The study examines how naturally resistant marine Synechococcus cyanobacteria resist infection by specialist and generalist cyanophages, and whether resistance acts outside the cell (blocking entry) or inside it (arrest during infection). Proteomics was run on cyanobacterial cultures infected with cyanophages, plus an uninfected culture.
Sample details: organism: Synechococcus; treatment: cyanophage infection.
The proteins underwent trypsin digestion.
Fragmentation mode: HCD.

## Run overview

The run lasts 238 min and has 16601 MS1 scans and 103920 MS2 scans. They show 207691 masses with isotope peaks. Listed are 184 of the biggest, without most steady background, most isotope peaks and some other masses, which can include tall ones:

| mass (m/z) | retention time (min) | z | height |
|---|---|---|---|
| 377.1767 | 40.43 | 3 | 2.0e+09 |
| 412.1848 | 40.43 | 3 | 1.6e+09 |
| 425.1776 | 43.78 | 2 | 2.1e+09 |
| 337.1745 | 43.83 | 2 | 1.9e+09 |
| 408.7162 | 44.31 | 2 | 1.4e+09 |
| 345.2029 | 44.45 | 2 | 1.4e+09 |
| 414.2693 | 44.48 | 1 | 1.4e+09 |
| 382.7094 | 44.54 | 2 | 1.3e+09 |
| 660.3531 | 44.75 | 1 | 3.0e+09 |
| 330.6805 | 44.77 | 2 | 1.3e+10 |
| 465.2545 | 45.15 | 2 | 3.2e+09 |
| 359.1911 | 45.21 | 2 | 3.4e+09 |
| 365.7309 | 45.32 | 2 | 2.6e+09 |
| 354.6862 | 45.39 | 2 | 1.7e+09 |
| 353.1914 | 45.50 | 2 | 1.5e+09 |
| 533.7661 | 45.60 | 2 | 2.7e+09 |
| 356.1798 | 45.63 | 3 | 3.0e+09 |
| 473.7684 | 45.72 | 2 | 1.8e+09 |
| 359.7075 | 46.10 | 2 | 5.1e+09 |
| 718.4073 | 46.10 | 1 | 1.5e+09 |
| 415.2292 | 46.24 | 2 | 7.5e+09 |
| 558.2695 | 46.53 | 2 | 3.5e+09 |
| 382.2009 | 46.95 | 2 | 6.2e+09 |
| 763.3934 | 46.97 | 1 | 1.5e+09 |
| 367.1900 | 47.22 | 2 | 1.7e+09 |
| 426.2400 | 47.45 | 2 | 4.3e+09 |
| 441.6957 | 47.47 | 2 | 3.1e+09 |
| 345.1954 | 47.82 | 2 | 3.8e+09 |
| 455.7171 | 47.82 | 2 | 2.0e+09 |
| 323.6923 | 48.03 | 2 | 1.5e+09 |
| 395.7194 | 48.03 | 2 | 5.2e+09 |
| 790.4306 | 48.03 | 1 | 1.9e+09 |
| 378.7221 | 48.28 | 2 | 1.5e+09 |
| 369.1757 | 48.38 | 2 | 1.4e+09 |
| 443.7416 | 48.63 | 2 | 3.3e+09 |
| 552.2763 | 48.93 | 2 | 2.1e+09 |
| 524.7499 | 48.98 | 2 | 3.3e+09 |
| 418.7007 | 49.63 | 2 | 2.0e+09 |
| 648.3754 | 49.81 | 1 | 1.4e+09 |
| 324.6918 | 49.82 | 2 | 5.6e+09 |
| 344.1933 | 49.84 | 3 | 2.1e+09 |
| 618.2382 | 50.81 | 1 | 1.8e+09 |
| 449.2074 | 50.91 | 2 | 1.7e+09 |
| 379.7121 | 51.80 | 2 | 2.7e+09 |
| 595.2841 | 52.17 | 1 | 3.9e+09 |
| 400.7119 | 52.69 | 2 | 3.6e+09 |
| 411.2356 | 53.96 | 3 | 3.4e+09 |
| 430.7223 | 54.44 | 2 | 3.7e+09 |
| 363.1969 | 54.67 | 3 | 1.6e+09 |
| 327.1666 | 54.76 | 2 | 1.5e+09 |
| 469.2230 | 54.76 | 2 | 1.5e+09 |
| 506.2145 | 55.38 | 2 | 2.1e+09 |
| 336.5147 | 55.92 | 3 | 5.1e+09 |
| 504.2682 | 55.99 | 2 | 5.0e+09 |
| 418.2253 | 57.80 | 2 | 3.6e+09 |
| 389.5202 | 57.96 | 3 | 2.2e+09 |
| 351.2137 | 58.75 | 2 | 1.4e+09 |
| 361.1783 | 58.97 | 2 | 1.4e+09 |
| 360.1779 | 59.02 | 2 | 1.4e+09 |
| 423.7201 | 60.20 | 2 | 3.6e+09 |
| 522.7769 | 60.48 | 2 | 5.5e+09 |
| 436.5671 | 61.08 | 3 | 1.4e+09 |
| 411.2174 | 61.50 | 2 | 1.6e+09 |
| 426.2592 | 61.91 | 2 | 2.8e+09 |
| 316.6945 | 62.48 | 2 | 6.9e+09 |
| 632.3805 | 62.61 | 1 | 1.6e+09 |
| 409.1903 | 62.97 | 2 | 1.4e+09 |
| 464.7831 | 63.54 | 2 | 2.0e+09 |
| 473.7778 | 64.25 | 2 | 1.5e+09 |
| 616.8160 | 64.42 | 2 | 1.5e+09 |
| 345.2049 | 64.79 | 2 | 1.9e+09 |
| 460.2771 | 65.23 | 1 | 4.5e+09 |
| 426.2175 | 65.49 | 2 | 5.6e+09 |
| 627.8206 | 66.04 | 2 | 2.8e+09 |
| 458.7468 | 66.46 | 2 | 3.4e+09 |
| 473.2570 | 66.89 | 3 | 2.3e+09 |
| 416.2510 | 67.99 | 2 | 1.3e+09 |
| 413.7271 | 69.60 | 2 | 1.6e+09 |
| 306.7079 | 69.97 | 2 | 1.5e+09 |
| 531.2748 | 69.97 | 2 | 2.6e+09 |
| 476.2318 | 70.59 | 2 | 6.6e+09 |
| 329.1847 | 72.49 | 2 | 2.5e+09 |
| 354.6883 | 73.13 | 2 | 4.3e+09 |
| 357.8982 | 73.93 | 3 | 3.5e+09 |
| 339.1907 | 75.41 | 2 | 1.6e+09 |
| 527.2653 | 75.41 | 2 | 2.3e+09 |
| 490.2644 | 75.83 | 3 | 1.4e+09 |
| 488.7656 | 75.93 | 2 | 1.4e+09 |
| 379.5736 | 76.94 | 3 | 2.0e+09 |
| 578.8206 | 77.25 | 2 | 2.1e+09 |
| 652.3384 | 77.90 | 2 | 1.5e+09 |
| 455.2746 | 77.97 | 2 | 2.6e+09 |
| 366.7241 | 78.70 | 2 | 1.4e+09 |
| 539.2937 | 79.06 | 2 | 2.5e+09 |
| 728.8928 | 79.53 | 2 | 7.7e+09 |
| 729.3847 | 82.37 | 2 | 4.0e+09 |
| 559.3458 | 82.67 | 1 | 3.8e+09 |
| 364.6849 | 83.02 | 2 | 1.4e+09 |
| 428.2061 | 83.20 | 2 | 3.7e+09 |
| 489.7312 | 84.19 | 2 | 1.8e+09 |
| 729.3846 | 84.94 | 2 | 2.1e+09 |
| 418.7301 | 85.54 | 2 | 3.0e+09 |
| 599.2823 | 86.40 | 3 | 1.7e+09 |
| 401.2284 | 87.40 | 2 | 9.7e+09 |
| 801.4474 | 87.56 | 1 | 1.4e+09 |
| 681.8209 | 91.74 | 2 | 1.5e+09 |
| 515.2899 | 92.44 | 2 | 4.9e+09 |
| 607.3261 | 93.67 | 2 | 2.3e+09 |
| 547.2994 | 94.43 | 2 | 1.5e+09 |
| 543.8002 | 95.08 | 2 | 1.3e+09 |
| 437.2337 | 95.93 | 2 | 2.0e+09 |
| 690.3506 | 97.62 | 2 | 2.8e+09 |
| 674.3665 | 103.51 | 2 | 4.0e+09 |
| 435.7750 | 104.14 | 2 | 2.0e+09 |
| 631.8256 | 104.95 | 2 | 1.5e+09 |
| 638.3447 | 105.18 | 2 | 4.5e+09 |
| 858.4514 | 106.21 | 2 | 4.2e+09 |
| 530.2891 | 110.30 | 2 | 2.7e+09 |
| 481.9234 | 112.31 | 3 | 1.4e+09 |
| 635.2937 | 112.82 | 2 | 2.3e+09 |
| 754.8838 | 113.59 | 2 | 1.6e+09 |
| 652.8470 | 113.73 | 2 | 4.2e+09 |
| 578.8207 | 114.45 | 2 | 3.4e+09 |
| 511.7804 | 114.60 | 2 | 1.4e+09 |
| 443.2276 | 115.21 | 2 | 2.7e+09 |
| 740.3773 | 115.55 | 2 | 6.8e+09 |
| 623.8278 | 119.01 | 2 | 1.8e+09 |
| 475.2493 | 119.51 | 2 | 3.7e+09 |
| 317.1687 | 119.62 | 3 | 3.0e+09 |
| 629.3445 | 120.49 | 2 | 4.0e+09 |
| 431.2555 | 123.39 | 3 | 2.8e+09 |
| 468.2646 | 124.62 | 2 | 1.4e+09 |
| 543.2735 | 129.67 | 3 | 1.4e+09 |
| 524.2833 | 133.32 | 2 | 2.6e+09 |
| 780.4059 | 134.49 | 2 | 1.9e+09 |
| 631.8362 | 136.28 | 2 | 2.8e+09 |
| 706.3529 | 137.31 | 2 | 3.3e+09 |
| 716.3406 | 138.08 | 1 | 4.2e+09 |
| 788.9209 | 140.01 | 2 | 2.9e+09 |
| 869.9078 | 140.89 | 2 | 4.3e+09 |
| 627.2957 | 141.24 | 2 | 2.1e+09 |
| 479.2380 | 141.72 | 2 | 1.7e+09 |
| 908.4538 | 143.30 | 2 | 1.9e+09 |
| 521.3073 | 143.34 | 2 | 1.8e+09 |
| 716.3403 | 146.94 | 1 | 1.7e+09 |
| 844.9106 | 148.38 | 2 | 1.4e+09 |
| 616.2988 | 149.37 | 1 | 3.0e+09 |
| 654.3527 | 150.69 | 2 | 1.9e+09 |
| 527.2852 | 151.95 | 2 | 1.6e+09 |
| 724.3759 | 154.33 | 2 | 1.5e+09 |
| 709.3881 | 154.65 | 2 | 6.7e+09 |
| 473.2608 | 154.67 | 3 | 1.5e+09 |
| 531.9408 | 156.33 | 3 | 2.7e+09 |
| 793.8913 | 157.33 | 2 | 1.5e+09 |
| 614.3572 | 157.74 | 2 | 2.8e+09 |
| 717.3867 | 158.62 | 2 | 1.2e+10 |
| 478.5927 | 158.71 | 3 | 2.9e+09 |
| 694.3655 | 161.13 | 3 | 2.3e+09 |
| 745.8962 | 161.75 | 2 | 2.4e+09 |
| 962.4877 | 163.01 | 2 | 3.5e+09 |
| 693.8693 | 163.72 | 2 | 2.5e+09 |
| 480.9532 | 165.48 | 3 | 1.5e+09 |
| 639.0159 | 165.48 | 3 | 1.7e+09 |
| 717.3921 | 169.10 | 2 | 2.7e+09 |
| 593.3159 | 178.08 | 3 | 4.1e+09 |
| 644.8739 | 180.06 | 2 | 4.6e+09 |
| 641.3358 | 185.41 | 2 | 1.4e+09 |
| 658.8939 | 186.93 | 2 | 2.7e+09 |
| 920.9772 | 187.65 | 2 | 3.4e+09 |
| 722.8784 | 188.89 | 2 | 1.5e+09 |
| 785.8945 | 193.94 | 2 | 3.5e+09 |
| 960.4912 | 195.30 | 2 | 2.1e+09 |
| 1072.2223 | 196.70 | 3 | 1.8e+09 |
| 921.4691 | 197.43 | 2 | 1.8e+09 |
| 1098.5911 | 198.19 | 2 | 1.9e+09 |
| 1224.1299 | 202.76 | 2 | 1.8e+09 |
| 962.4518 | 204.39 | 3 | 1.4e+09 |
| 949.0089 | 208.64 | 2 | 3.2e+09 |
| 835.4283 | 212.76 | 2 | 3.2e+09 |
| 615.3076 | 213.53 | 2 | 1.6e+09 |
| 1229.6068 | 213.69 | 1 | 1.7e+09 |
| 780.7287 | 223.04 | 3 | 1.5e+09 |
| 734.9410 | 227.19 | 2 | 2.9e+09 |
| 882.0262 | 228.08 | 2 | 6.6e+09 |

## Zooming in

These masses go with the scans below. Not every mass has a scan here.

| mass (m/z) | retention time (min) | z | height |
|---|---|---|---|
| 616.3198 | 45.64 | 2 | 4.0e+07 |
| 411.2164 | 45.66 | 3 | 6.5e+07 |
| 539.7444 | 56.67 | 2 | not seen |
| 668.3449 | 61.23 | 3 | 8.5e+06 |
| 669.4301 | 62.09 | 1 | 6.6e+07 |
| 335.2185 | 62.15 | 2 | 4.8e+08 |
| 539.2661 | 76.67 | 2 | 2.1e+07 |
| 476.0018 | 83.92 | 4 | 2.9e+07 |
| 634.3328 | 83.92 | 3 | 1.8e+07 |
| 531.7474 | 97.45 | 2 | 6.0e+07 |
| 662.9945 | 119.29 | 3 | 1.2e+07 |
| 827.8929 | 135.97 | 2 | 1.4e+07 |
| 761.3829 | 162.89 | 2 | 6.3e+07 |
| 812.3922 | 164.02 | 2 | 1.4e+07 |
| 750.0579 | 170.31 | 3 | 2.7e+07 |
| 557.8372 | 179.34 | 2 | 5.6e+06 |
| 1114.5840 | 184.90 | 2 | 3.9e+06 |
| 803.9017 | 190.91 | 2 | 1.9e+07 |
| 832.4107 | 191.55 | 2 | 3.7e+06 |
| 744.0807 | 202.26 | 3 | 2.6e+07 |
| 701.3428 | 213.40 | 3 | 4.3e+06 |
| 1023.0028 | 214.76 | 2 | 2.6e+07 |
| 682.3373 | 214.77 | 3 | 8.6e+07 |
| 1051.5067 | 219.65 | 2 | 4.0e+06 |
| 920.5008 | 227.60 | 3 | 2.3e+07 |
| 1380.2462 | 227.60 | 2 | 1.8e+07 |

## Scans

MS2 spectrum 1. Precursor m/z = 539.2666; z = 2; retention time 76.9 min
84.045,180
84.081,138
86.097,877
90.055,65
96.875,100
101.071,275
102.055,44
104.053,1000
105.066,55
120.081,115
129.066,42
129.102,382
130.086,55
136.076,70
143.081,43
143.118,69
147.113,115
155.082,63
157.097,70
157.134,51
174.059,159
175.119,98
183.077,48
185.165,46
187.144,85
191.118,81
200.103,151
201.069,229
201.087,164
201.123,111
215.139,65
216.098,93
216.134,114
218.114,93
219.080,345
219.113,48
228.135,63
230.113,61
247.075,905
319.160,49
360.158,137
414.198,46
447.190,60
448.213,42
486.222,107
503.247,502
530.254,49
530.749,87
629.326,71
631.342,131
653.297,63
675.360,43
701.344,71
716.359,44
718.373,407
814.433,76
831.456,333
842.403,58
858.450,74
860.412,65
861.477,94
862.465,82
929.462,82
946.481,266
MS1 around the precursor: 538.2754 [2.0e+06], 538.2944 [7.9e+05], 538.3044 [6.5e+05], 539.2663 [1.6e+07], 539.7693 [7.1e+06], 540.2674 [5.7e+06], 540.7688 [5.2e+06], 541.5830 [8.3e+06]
ID: MDLSKPSTQA (almost certain, 99%)
Labelled peaks:
- imm(Q-NH3), 84.05
- imm(K-NH3), 84.08
- imm(L/I), 86.10
- y1, 90.06
- imm(Q), 101.07
- imm(M), 104.05
- y2-H2O, 200.10
- y2-NH3, 201.09
- internal LS, 201.12
- internal SK, 216.13
- y2, 218.11
- a2, 219.08
- internal TQ, 230.11
- b2, 247.08
- y3, 319.16
- b3, 360.16
- internal PSTQ, 414.20
- b4, 447.19
- y5-NH3, 486.22
- y5, 503.25
- precursor-H2O++, 530.25
- precursor-NH3++, 530.75
- y6, 631.34
- y7-NH3, 701.34
- y7, 718.37
- y8-NH3, 814.43
- y8, 831.46
- b8-H2O, 842.40
- b8, 860.41
- y9-NH3, 929.46
- y9, 946.48

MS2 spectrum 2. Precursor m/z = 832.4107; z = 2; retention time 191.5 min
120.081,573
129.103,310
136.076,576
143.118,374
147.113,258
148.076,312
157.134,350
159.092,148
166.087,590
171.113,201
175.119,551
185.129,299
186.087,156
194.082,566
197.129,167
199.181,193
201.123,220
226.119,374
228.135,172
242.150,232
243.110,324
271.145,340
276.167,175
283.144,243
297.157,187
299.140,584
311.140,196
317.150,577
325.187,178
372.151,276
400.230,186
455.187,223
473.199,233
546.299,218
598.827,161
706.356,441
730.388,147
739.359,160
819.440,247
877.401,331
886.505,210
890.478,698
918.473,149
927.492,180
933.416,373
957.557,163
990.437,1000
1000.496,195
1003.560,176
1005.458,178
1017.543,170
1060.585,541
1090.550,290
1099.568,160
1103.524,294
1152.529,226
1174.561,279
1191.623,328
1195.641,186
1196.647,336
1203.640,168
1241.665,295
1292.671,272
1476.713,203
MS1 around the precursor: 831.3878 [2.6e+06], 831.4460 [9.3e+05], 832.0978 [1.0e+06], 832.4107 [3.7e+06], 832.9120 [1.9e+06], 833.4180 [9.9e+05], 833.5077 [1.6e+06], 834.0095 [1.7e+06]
ID: [Carbamidomethyl]-ANETMGIALGMIETR (more likely than not, 65%); or ANE[Carbamidomethyl]TMGIALGMIETR (less likely, 5%)
Localization is not certain.
Labelled peaks for the first candidate:
- y1, 175.12
- internal GIA, 242.15
- b2, 243.11
- y2, 276.17
- b3, 372.15
- b4-H2O, 455.19
- b4, 473.20
- y6, 706.36
- y7, 819.44
- y8, 890.48
- y9, 1003.56
- y10, 1060.59
- y11, 1191.62
- y12, 1292.67

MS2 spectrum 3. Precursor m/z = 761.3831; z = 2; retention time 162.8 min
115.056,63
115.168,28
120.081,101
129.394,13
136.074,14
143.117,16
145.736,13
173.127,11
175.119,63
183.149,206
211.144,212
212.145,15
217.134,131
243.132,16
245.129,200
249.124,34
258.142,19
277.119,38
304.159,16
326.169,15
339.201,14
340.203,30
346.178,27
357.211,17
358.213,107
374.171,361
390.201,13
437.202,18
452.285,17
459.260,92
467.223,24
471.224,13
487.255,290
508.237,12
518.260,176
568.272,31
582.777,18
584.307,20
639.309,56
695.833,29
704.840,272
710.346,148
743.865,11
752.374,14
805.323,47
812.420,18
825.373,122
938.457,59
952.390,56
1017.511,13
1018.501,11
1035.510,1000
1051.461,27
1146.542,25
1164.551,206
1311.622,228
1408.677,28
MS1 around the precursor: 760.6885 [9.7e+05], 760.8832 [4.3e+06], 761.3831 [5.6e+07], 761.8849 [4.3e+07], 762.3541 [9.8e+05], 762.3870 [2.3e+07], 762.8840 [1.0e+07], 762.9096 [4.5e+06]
ID: LPFEPIDAATYER (almost certain, 99%)
Labelled peaks:
- imm(F), 120.08
- imm(Y), 136.07
- y1, 175.12
- a2, 183.15
- b2, 211.14
- b2 M+1, 212.15
- internal PF-CO, 217.13
- internal PF, 245.13
- internal FE-CO, 249.12
- internal FE, 277.12
- y2, 304.16
- internal PID, 326.17
- b3-H2O, 340.20
- b3, 358.21
- internal PFE, 374.17
- a4, 459.26
- y3, 467.22
- internal PFEP, 471.22
- b4, 487.26
- y9++, 518.26
- y4, 568.27
- y10++, 582.78
- b5, 584.31
- y5, 639.31
- y12-H2O++, 695.83
- y12++, 704.84
- y6, 710.35
- precursor-H2O++, 752.37
- b7, 812.42
- y7, 825.37
- y8, 938.46
- y9, 1035.51
- y10-H2O, 1146.54
- y10, 1164.55
- y11, 1311.62
- y12, 1408.68

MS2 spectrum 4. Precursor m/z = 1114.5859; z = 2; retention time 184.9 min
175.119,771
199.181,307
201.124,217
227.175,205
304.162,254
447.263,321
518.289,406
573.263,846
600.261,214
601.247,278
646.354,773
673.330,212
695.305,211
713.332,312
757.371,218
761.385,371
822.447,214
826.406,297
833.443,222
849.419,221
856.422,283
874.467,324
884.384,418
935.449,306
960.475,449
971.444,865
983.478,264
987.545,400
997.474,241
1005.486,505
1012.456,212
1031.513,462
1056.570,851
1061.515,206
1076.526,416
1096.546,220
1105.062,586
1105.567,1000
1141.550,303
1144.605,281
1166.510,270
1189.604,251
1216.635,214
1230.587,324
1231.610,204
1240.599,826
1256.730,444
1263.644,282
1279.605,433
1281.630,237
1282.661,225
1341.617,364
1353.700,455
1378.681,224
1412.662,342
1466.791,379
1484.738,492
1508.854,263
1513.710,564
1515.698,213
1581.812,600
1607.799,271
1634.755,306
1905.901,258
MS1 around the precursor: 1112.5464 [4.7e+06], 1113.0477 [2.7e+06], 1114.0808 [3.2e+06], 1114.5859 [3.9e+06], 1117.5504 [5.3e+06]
ID: DLGGIERDDGLVLLDQAGGSVK picked at isotope +1 (highly likely, 90%)
Labelled peaks:
- a2, 201.12
- y5, 447.26
- y6, 518.29
- y7, 646.35
- y8, 761.39
- b8, 856.42
- y9, 874.47
- b9, 971.44
- y10, 987.55
- y21++, 1056.57
- precursor-H2O++, 1105.06
- precursor-NH3++, 1105.57
- b11, 1141.55
- b12, 1240.60
- y13, 1256.73
- b13, 1353.70
- b14, 1466.79
- b15, 1581.81

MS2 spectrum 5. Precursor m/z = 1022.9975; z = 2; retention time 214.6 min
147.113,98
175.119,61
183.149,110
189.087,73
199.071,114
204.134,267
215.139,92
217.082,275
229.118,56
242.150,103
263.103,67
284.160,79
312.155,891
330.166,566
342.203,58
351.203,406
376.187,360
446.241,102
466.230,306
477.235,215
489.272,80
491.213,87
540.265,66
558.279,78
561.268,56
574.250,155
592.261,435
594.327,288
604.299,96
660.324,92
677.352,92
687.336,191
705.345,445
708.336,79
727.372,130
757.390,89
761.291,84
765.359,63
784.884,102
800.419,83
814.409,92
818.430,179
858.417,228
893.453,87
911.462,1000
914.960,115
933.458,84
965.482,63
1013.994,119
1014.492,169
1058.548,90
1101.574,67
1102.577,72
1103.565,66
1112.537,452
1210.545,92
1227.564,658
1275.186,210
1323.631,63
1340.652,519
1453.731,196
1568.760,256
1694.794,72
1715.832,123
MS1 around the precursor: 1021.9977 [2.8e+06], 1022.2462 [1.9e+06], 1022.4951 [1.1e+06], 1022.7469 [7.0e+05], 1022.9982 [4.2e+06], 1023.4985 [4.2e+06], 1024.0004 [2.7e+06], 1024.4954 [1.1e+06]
ID: DTLFDLLDSNPGYKDFGK (almost certain, 99%)
Labelled peaks:
- y1, 147.11
- a2, 189.09
- b2-H2O, 199.07
- y2, 204.13
- internal TL, 215.14
- b2, 217.08
- internal DL, 229.12
- internal FD, 263.10
- b3-H2O, 312.16
- b3, 330.17
- internal DLL, 342.20
- y3, 351.20
- internal LFD, 376.19
- internal PGYK, 446.24
- y4, 466.23
- b4, 477.24
- internal LFDL, 489.27
- internal PGYKD, 561.27
- b5-H2O, 574.25
- b5, 592.26
- y5, 594.33
- a6, 677.35
- b6-H2O, 687.34
- b6, 705.35
- internal PGYKDF, 708.34
- y13++, 727.37
- y6, 757.39
- y14++, 784.88
- b7-H2O, 800.42
- y7, 814.41
- b7, 818.43
- y15++, 858.42
- y8-H2O, 893.45
- y8, 911.46
- y16++, 914.96
- b8, 933.46
- y17++, 965.48
- precursor-H2O++, 1013.99
- precursor-NH3++, 1014.49
- y10, 1112.54
- y11-NH3, 1210.55
- y11, 1227.56
- y12-NH3, 1323.63
- y12, 1340.65
- y13, 1453.73
- y14, 1568.76
- b15, 1694.79
- y15, 1715.83

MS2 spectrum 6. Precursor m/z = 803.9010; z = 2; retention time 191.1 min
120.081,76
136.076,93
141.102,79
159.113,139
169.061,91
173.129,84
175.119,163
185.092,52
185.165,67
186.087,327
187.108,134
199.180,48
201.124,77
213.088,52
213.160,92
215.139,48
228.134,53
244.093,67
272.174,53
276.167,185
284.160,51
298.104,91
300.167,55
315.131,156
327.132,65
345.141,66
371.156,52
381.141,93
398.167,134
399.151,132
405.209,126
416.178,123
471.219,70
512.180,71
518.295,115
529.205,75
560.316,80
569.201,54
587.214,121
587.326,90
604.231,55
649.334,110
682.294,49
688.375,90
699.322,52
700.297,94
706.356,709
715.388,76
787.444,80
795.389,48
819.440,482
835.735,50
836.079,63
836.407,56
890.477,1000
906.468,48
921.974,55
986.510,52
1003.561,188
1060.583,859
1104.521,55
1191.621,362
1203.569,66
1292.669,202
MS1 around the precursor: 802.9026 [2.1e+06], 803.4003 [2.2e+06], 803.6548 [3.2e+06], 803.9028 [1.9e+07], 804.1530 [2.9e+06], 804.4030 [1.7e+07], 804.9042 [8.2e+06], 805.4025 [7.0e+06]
ID: ANETMGIALGMIETR (almost certain, 99%)
Labelled peaks:
- b2-NH3, 169.06
- y1, 175.12
- b2, 186.09
- internal NE, 244.09
- y2, 276.17
- b3-NH3, 298.10
- b3, 315.13
- internal NET-H2O, 327.13
- internal NET, 345.14
- b4-H2O, 398.17
- b4-NH3, 399.15
- y3, 405.21
- b4, 416.18
- y4, 518.30
- b5-H2O, 529.21
- b6-NH3, 587.21
- y5, 649.33
- b7-NH3, 700.30
- y6, 706.36
- precursor-NH3++, 795.39
- y7, 819.44
- y8, 890.48
- y9, 1003.56
- y10, 1060.58
- y11, 1191.62
- y12, 1292.67

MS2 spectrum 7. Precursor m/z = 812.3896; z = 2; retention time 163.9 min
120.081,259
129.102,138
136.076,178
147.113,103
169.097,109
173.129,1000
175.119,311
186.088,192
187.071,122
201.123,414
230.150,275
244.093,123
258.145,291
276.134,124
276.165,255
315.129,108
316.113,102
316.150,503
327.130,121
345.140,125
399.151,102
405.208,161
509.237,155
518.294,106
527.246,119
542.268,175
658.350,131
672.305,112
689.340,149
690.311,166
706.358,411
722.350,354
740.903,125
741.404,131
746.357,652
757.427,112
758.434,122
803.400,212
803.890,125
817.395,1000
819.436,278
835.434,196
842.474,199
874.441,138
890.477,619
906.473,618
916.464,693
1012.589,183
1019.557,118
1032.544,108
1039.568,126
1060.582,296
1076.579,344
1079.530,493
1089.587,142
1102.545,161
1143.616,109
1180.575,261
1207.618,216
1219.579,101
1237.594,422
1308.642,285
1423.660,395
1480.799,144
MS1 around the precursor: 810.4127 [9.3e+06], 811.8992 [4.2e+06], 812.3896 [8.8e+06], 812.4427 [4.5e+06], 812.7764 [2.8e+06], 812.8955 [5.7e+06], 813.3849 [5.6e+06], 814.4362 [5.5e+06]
Against scan 6, this peptide measures about 16.98 Da heavier. Shared peaks include scan 6's y1, y2, y3 and y4.
ID: AN[Deamidated]ETMGIALGM[Oxidation]IETR (highly likely, 90%); or AN[Deamidated]ETM[Oxidation]GIALGMIETR (less likely, 10%)
Localization is not certain.
Labelled peaks for the first candidate:
- y1, 175.12
- b2, 187.07
- y2, 276.17
- b3, 316.11
- b4-H2O, 399.15
- y3, 405.21
- y4, 518.29
- y6-CH4SO, 658.35
- y6, 722.35
- y7, 835.43
- y8-CH4SO, 842.47
- y8, 906.47
- y9, 1019.56
- y10, 1076.58
- y11-CH4SO, 1143.62
- y11, 1207.62
- b12, 1219.58

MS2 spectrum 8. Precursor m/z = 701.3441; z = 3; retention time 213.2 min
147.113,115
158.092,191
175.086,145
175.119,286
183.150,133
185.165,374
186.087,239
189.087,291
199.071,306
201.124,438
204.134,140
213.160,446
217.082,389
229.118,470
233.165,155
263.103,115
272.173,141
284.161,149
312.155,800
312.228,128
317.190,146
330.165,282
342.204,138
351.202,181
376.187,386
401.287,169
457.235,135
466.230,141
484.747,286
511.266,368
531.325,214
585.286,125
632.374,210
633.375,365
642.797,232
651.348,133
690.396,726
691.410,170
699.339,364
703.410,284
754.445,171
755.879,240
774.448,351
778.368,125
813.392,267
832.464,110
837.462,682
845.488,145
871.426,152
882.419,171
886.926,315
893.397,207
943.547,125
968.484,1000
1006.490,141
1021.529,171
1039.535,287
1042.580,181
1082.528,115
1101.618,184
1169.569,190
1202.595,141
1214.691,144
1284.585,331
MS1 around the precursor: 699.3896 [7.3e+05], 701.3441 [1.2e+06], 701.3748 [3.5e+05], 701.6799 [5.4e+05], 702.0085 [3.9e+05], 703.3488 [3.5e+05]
Compared with scan 5, this peptide measures about 57.03 Da heavier. The peaks in common include scan 5's b2, b3, y1, y2, y3 and y4. Moved by the same mass: scan 5's y5 to 651.35, y7 to 871.43, y8 to 968.48, y10 to 1169.57, y11 to 1284.59.
ID: DTLFDLLDSNPGYK[Carbamidomethyl]DFGK (highly likely, 90%)
Labelled peaks:
- y1, 147.11
- a2, 189.09
- b2-H2O, 199.07
- y2, 204.13
- b2, 217.08
- b3-H2O, 312.16
- b3, 330.17
- internal DLL, 342.20
- y3, 351.20
- internal LFD, 376.19
- y4, 466.23
- y8++, 484.75
- y10++, 585.29
- y11++, 642.80
- y5, 651.35
- y12++, 699.34
- y13++, 755.88
- y14++, 813.39
- y7, 871.43
- y15++, 886.93
- y8, 968.48
- y9, 1082.53
- y10, 1169.57
- y11, 1284.59

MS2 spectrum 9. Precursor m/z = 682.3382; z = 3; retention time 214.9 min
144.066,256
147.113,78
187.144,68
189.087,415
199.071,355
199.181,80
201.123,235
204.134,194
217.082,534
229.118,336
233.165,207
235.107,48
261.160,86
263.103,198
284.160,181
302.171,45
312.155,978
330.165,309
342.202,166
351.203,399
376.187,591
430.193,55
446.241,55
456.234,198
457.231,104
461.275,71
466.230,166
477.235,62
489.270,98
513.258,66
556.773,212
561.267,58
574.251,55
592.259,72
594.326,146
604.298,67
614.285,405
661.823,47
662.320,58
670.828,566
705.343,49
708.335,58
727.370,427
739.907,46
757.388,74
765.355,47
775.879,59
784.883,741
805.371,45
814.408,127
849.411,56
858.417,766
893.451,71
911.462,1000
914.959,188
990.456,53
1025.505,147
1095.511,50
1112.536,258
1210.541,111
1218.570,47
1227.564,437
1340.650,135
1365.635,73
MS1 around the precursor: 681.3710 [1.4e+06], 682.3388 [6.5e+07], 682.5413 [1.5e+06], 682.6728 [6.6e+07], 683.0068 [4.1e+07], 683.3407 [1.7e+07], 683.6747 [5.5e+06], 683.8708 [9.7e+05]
Same neutral mass as scan 5, at another charge and at about the same time. Recurring here: that scan's y8, y10, y11, y12, y13++, y14++, y15++ and y16++.
ID: DTLFDLLDSNPGYKDFGK (highly likely, 90%)
Labelled peaks:
- y1, 147.11
- a2, 189.09
- b2-H2O, 199.07
- internal DL-CO, 201.12
- y2, 204.13
- b2, 217.08
- internal DL, 229.12
- internal LF-CO, 233.17
- internal FD-CO, 235.11
- internal LF, 261.16
- internal FD, 263.10
- a3, 302.17
- b3-H2O, 312.16
- b3, 330.17
- internal DLL, 342.20
- y3, 351.20
- internal LFD, 376.19
- internal LDSN, 430.19
- internal PGYK, 446.24
- y8++, 456.23
- internal DLLD, 457.23
- y4, 466.23
- b4, 477.24
- internal LFDL, 489.27
- y9++, 513.26
- y10++, 556.77
- internal PGYKD, 561.27
- b5-H2O, 574.25
- b5, 592.26
- y5, 594.33
- y11++, 614.29
- y12-H2O++, 661.82
- y12-NH3++, 662.32
- y12++, 670.83
- b6, 705.34
- internal PGYKDF, 708.34
- y13++, 727.37
- y6, 757.39
- y14-H2O++, 775.88
- y14++, 784.88
- y7, 814.41
- y15-H2O++, 849.41
- y15++, 858.42
- y8-H2O, 893.45
- y8, 911.46
- y16++, 914.96
- y9, 1025.51
- y10-NH3, 1095.51
- y10, 1112.54
- y11-NH3, 1210.54
- y11, 1227.56
- y12, 1340.65

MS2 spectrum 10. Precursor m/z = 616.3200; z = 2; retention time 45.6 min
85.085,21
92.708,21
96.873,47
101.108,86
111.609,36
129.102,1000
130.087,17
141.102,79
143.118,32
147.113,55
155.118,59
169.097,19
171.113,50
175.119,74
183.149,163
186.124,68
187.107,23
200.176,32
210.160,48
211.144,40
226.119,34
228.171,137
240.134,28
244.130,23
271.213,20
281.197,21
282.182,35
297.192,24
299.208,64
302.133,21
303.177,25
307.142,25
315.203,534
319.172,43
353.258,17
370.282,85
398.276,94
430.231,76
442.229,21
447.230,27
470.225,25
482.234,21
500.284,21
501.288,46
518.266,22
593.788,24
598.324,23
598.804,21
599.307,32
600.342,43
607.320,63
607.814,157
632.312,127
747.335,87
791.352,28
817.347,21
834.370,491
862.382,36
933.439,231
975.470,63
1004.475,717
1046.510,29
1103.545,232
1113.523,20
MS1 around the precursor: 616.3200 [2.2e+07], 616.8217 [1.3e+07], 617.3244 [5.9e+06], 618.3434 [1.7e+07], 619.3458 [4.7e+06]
ID: KVAVSDNAQGSR (highly likely, 90%)
Labelled peaks:
- a1, 101.11
- internal VA-CO, 143.12
- internal VS-H2O, 169.10
- internal VA, 171.11
- y1, 175.12
- internal VS, 187.11
- a2, 200.18
- b2-H2O, 210.16
- b2-NH3, 211.14
- b2, 228.17
- a3, 271.21
- b3-H2O, 281.20
- b3-NH3, 282.18
- b3, 299.21
- internal VSD, 302.13
- y3, 319.17
- a4, 370.28
- b4, 398.28
- y4, 447.23
- y5, 518.27
- precursor-H2O++, 607.32
- precursor-NH3++, 607.81
- y6, 632.31
- y7, 747.34
- y8-NH3, 817.35
- y8, 834.37
- y9, 933.44
- y10, 1004.48
- y11, 1103.55

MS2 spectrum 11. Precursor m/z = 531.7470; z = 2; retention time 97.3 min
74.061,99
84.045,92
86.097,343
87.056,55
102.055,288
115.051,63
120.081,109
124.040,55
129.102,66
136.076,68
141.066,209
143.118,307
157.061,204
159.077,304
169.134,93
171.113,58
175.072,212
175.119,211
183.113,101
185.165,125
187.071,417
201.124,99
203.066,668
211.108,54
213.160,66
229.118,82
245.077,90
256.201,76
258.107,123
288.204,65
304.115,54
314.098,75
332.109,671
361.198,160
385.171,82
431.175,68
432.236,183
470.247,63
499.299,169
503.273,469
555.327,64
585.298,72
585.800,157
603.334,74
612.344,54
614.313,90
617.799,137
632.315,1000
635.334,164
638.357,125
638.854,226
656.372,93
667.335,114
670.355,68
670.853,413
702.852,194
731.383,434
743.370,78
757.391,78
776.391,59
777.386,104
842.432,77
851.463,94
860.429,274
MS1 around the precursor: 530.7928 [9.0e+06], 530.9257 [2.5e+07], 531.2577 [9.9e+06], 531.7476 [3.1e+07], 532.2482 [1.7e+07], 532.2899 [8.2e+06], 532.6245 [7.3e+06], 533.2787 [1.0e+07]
ID: SDEVEAAWR (almost certain, 99%)
Labelled peaks:
- imm(E-H2O), 84.05
- imm(E), 102.06
- a2, 175.07
- y1, 175.12
- internal EV-CO, 201.12
- b2, 203.07
- internal EV-H2O, 211.11
- internal EV, 229.12
- internal DE, 245.08
- a3, 304.12
- b3-H2O, 314.10
- b3, 332.11
- y2, 361.20
- b4, 431.18
- y3, 432.24
- y4, 503.27
- y5, 632.32
- y6, 731.38
- y7, 860.43
Looks chimeric with: RVEAVTPVEDPNLR, charge 3, m/z 532.29; its peaks: y2 288.20, y4 499.30, b5 555.33, b6 656.37, y6 743.37, y7 842.43

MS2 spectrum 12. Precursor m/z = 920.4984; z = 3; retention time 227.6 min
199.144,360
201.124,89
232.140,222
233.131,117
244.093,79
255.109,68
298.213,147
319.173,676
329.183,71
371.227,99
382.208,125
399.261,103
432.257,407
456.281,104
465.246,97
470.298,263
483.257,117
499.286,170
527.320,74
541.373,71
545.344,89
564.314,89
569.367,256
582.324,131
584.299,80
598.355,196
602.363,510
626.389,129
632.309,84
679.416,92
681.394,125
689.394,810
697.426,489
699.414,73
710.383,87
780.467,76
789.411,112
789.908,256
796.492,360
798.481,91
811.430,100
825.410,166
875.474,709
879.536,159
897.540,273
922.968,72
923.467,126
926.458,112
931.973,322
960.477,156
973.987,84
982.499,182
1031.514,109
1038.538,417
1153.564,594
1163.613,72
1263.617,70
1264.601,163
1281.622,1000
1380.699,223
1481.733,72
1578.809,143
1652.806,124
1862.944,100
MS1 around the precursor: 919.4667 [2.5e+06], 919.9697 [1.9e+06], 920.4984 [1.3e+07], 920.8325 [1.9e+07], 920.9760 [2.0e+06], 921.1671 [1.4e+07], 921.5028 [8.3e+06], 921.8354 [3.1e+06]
ID: VVVTGLGAVTPIGNTVQDYWSGLISGR (almost certain, 99%)
Labelled peaks:
- b2, 199.14
- internal VT, 201.12
- y2, 232.14
- internal QD, 244.09
- b3, 298.21
- y3, 319.17
- internal TVQ, 329.18
- internal VTGL, 371.23
- internal PIGN, 382.21
- b4, 399.26
- y4, 432.26
- b5, 456.28
- internal PIGNT, 483.26
- a6, 541.37
- y5, 545.34
- b6, 569.37
- internal PIGNTV, 582.32
- y6, 602.36
- b7, 626.39
- y11-H2O++, 632.31
- b8-H2O, 679.42
- y7, 689.39
- b8, 697.43
- b9, 796.49
- y8, 875.47
- b10-H2O, 879.54
- b10, 897.54
- y17-H2O++, 922.97
- y17-NH3++, 923.47
- y17++, 931.97
- y18-NH3++, 973.99
- y18++, 982.50
- y9, 1038.54
- y10, 1153.56
- y11-H2O, 1263.62
- y11-NH3, 1264.60
- y11, 1281.62
- y12, 1380.70
- y13, 1481.73
- y15, 1652.81
- y17, 1862.94

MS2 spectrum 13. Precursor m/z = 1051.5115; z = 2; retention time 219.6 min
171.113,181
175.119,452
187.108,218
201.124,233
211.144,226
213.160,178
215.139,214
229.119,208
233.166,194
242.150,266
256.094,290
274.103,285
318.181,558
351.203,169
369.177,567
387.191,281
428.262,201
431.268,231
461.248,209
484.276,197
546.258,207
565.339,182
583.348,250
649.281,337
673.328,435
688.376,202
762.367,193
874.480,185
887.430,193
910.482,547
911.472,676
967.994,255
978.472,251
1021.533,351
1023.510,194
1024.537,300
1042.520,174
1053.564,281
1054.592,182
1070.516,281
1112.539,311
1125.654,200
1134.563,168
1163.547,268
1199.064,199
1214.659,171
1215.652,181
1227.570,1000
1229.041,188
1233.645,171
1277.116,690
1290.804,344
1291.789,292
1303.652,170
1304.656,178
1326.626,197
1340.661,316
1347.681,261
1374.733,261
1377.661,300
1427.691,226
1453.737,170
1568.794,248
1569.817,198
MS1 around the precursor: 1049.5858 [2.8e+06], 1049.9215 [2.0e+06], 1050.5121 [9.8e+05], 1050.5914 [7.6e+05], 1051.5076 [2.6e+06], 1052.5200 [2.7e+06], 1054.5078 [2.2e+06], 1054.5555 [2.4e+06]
ID: [Carbamidomethyl]-DTLFDLLDSNPGYKDFGK (about even, 40%); or D[Carbamidomethyl]TLFDLLDSNPGYKDFGK (less likely, 25%)
Localization is not certain.
Labelled peaks for the first candidate:
- y2-NH3, 187.11
- b2-H2O, 256.09
- b2, 274.10
- y3, 351.20
- b3-H2O, 369.18
- b3, 387.19
- b5, 649.28
- b6, 762.37
- y8, 911.47
- b17++, 978.47
- precursor-H2O++, 1042.52
- y10, 1112.54
- y11, 1227.57
- y12, 1340.66
- y13, 1453.74

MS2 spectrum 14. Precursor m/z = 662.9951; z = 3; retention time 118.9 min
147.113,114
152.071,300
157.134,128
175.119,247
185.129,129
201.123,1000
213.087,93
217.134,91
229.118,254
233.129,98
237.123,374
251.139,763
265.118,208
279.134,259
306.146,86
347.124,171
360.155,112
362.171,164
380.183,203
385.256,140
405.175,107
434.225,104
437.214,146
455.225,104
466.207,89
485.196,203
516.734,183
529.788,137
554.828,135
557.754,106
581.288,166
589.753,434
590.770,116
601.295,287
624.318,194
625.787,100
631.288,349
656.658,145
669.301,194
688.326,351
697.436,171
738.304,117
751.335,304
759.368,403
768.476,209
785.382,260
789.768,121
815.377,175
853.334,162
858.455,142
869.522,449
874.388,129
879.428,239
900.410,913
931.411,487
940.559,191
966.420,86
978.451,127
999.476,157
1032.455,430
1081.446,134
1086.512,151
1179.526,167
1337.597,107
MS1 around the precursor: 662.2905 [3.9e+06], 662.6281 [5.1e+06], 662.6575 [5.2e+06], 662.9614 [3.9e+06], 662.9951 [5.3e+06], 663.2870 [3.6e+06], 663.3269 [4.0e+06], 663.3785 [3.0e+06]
ID: DLKKPGTC[Carbamidomethyl]SVN[Deamidated]GFFGTEK picked at isotope +1 (about even, 60%)
Labelled peaks:
- y1, 147.11
- a2, 201.12
- b2, 229.12
- internal FGT, 306.15
- y4, 434.23
- y5, 581.29
- b11++, 601.30
- y17+++, 624.32
- precursor-H2O+++, 656.66
- y14++, 751.34
- y7, 785.38
- y15++, 815.38
- y16++, 879.43
- y8, 900.41
- y9, 999.48
- y10, 1086.51

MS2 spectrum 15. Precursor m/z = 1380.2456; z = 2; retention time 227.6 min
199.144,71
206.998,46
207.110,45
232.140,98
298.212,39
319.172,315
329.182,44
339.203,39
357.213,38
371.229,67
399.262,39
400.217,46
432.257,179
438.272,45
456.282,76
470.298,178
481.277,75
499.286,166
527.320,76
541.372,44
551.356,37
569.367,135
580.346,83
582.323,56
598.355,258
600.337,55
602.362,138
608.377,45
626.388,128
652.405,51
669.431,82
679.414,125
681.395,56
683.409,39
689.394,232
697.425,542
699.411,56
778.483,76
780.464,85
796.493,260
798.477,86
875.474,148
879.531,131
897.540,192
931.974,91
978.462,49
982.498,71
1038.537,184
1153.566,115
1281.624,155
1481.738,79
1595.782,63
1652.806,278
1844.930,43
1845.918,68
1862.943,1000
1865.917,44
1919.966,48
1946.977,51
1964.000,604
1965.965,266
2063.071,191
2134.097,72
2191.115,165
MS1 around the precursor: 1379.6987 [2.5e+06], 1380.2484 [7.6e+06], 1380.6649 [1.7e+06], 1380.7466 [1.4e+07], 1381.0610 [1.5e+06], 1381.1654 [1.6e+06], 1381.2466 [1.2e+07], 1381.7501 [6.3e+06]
Same neutral mass as scan 12, at another charge and at about the same time. The peaks in common include that scan's y9, y10, y11, y13, y15, y17, y17++ and y18++.
ID: VVVTGLGAVTPIGNTVQDYWSGLISGR (almost certain, 99%)
Labelled peaks:
- b2, 199.14
- y2, 232.14
- b3, 298.21
- y3, 319.17
- internal TVQ, 329.18
- internal VVTG, 357.21
- internal VTGL, 371.23
- b4, 399.26
- y4, 432.26
- b5-H2O, 438.27
- b5, 456.28
- a6, 541.37
- b6-H2O, 551.36
- b6, 569.37
- internal PIGNTV, 582.32
- y6, 602.36
- b7-H2O, 608.38
- b7, 626.39
- a8, 669.43
- b8-H2O, 679.41
- y7, 689.39
- b8, 697.43
- b9-H2O, 778.48
- b9, 796.49
- y8, 875.47
- b10-H2O, 879.53
- b10, 897.54
- y17++, 931.97
- y18++, 982.50
- y9, 1038.54
- y10, 1153.57
- y11, 1281.62
- y13, 1481.74
- y14, 1595.78
- y15, 1652.81
- y17-H2O, 1844.93
- y17-NH3, 1845.92
- y17, 1862.94
- y18-NH3, 1946.98
- y18, 1964.00
- y19, 2063.07
- y20, 2134.10
- y21, 2191.12

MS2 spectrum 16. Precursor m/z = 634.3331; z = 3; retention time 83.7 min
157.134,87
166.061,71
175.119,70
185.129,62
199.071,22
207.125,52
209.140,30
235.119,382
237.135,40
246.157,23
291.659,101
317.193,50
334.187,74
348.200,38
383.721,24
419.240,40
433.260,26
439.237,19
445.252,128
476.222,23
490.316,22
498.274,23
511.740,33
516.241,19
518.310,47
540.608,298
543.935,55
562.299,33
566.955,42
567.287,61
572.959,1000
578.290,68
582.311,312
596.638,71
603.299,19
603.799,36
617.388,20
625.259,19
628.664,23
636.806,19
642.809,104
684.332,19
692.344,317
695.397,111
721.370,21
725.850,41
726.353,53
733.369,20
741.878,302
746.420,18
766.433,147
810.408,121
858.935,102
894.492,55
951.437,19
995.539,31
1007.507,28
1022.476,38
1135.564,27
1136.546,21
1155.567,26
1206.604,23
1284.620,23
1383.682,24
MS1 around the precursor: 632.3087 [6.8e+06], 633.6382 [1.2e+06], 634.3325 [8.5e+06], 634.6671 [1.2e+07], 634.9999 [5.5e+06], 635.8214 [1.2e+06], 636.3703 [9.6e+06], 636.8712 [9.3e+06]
ID: LAPHVVEC[Carbamidomethyl]TQAIHQAAR (almost certain, 99%)
Labelled peaks:
- a2, 157.13
- y1, 175.12
- b2, 185.13
- internal PH-CO, 207.13
- internal HV-CO, 209.14
- internal PH, 235.12
- internal HV, 237.14
- y2, 246.16
- y5++, 291.66
- y3, 317.19
- internal PHV, 334.19
- y6++, 348.20
- y7++, 383.72
- b4, 419.24
- internal PHVV, 433.26
- y8-NH3++, 439.24
- y4, 445.25
- a5, 490.32
- y9++, 498.27
- b5, 518.31
- y14+++, 540.61
- internal PHVVE, 562.30
- y15+++, 572.96
- y10++, 578.29
- y5, 582.31
- y16+++, 596.64
- b11++, 603.80
- y11++, 642.81
- y12++, 692.34
- y6, 695.40
- y13-NH3++, 733.37
- y13++, 741.88
- b7, 746.42
- y7, 766.43
- y14++, 810.41
- y15++, 858.94
- y8, 894.49
- y9, 995.54
- b9, 1007.51
- b10, 1135.56
- y10, 1155.57
- b11, 1206.60
- y11, 1284.62
- y12, 1383.68

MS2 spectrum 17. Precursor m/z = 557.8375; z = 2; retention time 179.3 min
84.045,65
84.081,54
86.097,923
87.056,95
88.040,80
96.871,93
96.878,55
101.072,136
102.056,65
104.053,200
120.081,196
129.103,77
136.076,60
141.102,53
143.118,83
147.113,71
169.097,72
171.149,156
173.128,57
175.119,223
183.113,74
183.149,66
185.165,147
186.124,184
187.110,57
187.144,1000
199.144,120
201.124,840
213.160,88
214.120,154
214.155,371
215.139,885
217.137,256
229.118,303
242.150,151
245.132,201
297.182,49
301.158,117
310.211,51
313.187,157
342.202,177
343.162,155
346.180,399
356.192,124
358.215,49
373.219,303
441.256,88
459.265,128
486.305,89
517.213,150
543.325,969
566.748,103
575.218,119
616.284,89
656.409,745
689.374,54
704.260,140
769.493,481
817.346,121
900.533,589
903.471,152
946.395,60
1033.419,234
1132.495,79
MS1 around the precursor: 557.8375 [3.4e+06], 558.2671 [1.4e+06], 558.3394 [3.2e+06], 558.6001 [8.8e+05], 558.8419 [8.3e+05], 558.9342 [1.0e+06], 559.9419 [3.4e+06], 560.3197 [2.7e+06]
ID: TLMLLGIPTR (almost certain, 99%)
Labelled peaks:
- imm(L/I), 86.10
- imm(M), 104.05
- y1, 175.12
- a2, 187.14
- b2, 215.14
- internal LM-CO, 217.14
- internal LM, 245.13
- b3, 346.18
- y3-NH3, 356.19
- internal LML, 358.22
- y3, 373.22
- b4-H2O, 441.26
- b4, 459.27
- y4, 486.31
- y5, 543.33
- y6, 656.41
- y7, 769.49
- y8, 900.53

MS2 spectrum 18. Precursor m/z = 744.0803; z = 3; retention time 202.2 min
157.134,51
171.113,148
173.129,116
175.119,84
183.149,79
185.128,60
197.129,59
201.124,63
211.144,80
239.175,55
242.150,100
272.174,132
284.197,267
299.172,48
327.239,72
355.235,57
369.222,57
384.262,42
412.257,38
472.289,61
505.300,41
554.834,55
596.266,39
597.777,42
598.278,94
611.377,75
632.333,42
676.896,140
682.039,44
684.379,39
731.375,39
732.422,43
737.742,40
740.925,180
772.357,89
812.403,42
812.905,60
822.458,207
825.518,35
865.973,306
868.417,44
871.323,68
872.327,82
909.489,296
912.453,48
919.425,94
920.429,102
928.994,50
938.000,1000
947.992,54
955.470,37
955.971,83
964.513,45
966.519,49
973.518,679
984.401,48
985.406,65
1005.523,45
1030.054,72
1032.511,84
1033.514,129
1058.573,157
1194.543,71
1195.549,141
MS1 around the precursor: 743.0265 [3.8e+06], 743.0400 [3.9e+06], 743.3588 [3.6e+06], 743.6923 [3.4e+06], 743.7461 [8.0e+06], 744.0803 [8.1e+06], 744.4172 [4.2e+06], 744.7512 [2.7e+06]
ID: LGLAGSSYQMLVSGVLAGRPPR picked at isotope +1 (almost certain, 99%)
Labelled peaks:
- internal LA-CO, 157.13
- b2, 171.11
- y1, 175.12
- internal LA, 185.13
- internal GLA, 242.15
- y2, 272.17
- b3, 284.20
- internal GLAG, 299.17
- a4, 327.24
- b4, 355.24
- y3, 369.22
- a5, 384.26
- b5, 412.26
- y10++, 505.30
- y11++, 554.83
- y12++, 611.38
- y13++, 676.90
- b8-H2O, 731.38
- precursor-H2O+++, 737.74
- y14++, 740.93
- y15++, 822.46
- y16++, 865.97
- y17++, 909.49
- y18-H2O++, 928.99
- y18++, 938.00
- y19-H2O++, 964.51
- y19++, 973.52
- y20++, 1030.05
- y21++, 1058.57

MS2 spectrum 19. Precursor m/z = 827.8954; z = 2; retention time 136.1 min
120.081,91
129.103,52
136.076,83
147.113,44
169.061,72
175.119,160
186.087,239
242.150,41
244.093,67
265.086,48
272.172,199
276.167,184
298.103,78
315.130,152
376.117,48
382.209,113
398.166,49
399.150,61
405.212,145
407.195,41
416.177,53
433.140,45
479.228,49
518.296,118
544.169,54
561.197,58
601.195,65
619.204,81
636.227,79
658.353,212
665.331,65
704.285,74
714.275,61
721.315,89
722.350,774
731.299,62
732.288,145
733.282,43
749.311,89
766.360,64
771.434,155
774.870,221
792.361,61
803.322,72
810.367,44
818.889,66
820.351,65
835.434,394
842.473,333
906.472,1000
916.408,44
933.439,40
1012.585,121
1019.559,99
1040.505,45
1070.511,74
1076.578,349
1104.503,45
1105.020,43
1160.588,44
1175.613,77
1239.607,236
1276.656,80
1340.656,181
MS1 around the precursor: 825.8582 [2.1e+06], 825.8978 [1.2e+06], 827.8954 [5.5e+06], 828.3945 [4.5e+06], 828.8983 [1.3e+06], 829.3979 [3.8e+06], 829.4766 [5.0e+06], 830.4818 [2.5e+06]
Relative to scan 7, this peptide measures about 31.01 Da heavier. Recurring here: that scan's y2, y3, y4, y6, y7, y8, y9 and y10.
ID: ANETM[Dioxidation]GIALGM[Oxidation]IETR (highly likely, 90%)
Labelled peaks:
- b2-NH3, 169.06
- y1, 175.12
- b2, 186.09
- internal GIA, 242.15
- internal NE, 244.09
- internal TM[Dioxidation], 265.09
- y2, 276.17
- b3-NH3, 298.10
- b3, 315.13
- b4-H2O, 398.17
- b4-NH3, 399.15
- y3, 405.21
- b4, 416.18
- y4, 518.30
- b5-H2O, 561.20
- b6-NH3, 619.20
- b6, 636.23
- y6-CH4SO, 658.35
- y5, 665.33
- a7, 721.32
- y6, 722.35
- b7-H2O, 731.30
- b7-NH3, 732.29
- b7, 749.31
- y7-CH4SO, 771.43
- a8, 792.36
- b8-NH3, 803.32
- precursor-H2O++, 818.89
- b8, 820.35
- y7, 835.43
- y8-CH4SO, 842.47
- y8, 906.47
- b9-NH3, 916.41
- b9, 933.44
- y10-CH4SO, 1012.59
- y9, 1019.56
- y10, 1076.58
- y11-CH4SO, 1175.61
- y11, 1239.61
- y12-CH4SO, 1276.66
- y12, 1340.66

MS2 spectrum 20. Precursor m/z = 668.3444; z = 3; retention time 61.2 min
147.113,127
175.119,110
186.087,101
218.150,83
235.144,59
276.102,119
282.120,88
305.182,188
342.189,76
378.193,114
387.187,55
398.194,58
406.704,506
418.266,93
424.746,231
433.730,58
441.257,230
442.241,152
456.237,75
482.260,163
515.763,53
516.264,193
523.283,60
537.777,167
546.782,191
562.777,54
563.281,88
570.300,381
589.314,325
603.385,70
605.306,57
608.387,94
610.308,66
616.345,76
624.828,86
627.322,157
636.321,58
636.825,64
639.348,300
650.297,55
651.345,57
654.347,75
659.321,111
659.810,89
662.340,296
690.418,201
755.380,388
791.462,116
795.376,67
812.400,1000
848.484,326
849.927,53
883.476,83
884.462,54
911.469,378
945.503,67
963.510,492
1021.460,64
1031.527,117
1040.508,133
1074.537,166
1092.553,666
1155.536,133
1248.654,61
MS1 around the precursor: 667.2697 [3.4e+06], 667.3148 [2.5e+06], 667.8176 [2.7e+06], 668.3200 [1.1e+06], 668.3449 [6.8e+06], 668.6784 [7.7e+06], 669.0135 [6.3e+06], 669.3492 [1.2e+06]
ID: RGQVEGQGVEDGTSK[Carbamidomethyl]ISAK (highly likely, 90%)
Labelled peaks:
- y1, 147.11
- internal GQ, 186.09
- y2, 218.15
- y3, 305.18
- b3, 342.19
- b7++, 378.19
- b8-NH3++, 398.19
- b8++, 406.70
- y4, 418.27
- y8++, 424.75
- b4, 441.26
- b9++, 456.24
- y9++, 482.26
- y10-H2O++, 537.78
- y10++, 546.78
- b5, 570.30
- y5, 603.39
- y12++, 624.83
- b6, 627.32
- precursor-H2O+++, 662.34
- y6, 690.42
- b7, 755.38
- y7, 791.46
- b8-NH3, 795.38
- b8, 812.40
- y8, 848.48
- b16++, 849.93
- a9, 883.48
- b9, 911.47
- y9-H2O, 945.50
- y9, 963.51
- b10, 1040.51
- y10-H2O, 1074.54
- y10, 1092.55
- b11, 1155.54
- y12, 1248.65

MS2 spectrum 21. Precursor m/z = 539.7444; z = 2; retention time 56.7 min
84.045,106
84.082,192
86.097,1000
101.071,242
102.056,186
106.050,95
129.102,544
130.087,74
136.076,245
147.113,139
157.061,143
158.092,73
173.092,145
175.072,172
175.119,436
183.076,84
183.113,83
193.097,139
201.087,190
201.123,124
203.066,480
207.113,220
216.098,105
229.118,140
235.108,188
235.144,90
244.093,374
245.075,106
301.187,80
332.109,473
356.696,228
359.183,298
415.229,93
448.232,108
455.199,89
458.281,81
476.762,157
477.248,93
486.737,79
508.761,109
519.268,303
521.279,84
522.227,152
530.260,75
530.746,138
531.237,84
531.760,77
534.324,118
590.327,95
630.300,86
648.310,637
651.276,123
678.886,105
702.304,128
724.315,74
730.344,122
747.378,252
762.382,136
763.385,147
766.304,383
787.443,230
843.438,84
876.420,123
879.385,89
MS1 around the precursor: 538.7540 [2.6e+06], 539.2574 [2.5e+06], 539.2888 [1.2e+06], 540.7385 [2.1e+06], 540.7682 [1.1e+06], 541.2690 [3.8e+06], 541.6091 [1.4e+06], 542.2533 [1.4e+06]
Relative to scan 11, the neutral mass is about 15.99 Da heavier. The peaks in common include scan 11's b2, b3 and y1. Moved by the same mass: that scan's y3 to 448.23, y4 to 519.27, y5 to 648.31, y6 to 747.38, y7 to 876.42.
ID: SDEVEAAW[Oxidation]R (more likely than not, 75%)
Labelled peaks:
- imm(E-H2O), 84.05
- imm(E), 102.06
- y1-NH3, 158.09
- a2, 175.07
- y1, 175.12
- b2, 203.07
- b3, 332.11
- y2-H2O, 359.18
- y3, 448.23
- y4, 519.27
- y5-H2O, 630.30
- y5, 648.31
- y6, 747.38
- y7, 876.42

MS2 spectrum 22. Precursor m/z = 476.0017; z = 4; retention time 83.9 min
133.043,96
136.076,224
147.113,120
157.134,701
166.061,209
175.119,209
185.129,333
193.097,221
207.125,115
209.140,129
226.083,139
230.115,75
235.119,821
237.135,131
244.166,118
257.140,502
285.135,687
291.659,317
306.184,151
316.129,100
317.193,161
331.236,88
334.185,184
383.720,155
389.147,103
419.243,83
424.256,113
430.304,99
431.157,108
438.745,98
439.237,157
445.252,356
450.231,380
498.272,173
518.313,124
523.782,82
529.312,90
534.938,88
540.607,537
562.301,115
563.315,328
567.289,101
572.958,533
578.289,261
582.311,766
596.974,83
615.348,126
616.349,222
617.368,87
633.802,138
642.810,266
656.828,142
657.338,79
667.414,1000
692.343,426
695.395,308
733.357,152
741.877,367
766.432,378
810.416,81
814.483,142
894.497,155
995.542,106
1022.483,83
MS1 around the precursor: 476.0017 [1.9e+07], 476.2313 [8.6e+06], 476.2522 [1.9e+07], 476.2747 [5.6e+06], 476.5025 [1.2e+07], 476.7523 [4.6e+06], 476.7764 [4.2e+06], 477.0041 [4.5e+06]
Same neutral mass as scan 16, in a different charge state and at about the same time. Shared peaks include scan 16's y9, y9++, y10++, y11++, y12++, y13++, y14+++ and y15+++.
ID: LAPHVVEC[Carbamidomethyl]TQAIHQAAR (almost certain, 99%)
Labelled peaks:
- imm(C(cam)), 133.04
- a2, 157.13
- y1, 175.12
- b2, 185.13
- internal PH-CO, 207.13
- internal HV-CO, 209.14
- internal TQ, 230.12
- internal PH, 235.12
- internal HV, 237.14
- y5++, 291.66
- y3, 317.19
- internal PHV, 334.19
- y7++, 383.72
- internal VEC[Carbamidomethyl], 389.15
- b4, 419.24
- y8-NH3++, 439.24
- y4, 445.25
- y9++, 498.27
- b5, 518.31
- y14+++, 540.61
- internal PHVVE, 562.30
- y15+++, 572.96
- y10++, 578.29
- y5, 582.31
- y11-H2O++, 633.80
- y11++, 642.81
- y12++, 692.34
- y6, 695.40
- y13++, 741.88
- y7, 766.43
- y8, 894.50
- y9, 995.54

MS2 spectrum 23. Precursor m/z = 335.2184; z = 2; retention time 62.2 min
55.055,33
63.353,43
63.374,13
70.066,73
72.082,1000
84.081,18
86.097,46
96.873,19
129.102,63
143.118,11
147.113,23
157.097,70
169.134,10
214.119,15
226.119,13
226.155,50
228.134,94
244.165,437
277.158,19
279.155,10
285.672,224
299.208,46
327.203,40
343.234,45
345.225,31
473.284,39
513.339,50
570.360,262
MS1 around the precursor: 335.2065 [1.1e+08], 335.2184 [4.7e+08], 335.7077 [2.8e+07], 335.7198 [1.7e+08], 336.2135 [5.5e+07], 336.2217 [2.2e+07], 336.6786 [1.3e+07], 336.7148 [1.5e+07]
ID: VGGIVPK (almost certain, 99%)
Labelled peaks:
- imm(P), 70.07
- imm(V), 72.08
- imm(K-NH3), 84.08
- imm(L/I), 86.10
- a2, 129.10
- y1, 147.11
- b2, 157.10
- b3, 214.12
- y2-H2O, 226.16
- internal GGI, 228.13
- y2, 244.17
- a4, 299.21
- b4, 327.20
- y3, 343.23
- y5, 513.34
- y6, 570.36

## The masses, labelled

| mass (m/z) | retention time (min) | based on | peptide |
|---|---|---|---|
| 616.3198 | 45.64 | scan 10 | KVAVSDNAQGSR |
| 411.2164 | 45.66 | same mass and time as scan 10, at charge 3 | KVAVSDNAQGSR |
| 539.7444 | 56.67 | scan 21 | SDEVEAAW[Oxidation]R (uncertain) |
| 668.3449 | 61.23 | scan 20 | RGQVEGQGVEDGTSK[Carbamidomethyl]ISAK |
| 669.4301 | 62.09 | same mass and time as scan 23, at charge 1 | VGGIVPK |
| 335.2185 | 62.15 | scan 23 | VGGIVPK |
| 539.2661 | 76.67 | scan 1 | MDLSKPSTQA |
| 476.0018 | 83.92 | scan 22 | LAPHVVEC[Carbamidomethyl]TQAIHQAAR |
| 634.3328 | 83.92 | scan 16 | LAPHVVEC[Carbamidomethyl]TQAIHQAAR |
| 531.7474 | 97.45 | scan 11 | SDEVEAAWR |
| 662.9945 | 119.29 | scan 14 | DLKKPGTC[Carbamidomethyl]SVN[Deamidated]GFFGTEK picked at isotope +1 (uncertain) |
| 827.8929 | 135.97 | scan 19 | ANETM[Dioxidation]GIALGM[Oxidation]IETR |
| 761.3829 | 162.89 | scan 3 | LPFEPIDAATYER |
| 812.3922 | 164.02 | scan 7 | AN[Deamidated]ETMGIALGM[Oxidation]IETR (site uncertain) |
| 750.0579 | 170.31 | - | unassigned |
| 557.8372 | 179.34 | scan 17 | TLMLLGIPTR |
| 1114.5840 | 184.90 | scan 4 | DLGGIERDDGLVLLDQAGGSVK picked at isotope +1 |
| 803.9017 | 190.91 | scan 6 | ANETMGIALGMIETR |
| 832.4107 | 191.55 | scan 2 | [Carbamidomethyl]-ANETMGIALGMIETR (uncertain) |
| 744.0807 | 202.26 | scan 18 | LGLAGSSYQMLVSGVLAGRPPR picked at isotope +1 |
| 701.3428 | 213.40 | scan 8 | DTLFDLLDSNPGYK[Carbamidomethyl]DFGK |
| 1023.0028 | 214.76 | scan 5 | DTLFDLLDSNPGYKDFGK |
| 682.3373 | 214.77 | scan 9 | DTLFDLLDSNPGYKDFGK |
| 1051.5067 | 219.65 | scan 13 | [Carbamidomethyl]-DTLFDLLDSNPGYKDFGK (only a guess) |
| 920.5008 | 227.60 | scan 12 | VVVTGLGAVTPIGNTVQDYWSGLISGR |
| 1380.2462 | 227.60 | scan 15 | VVVTGLGAVTPIGNTVQDYWSGLISGR |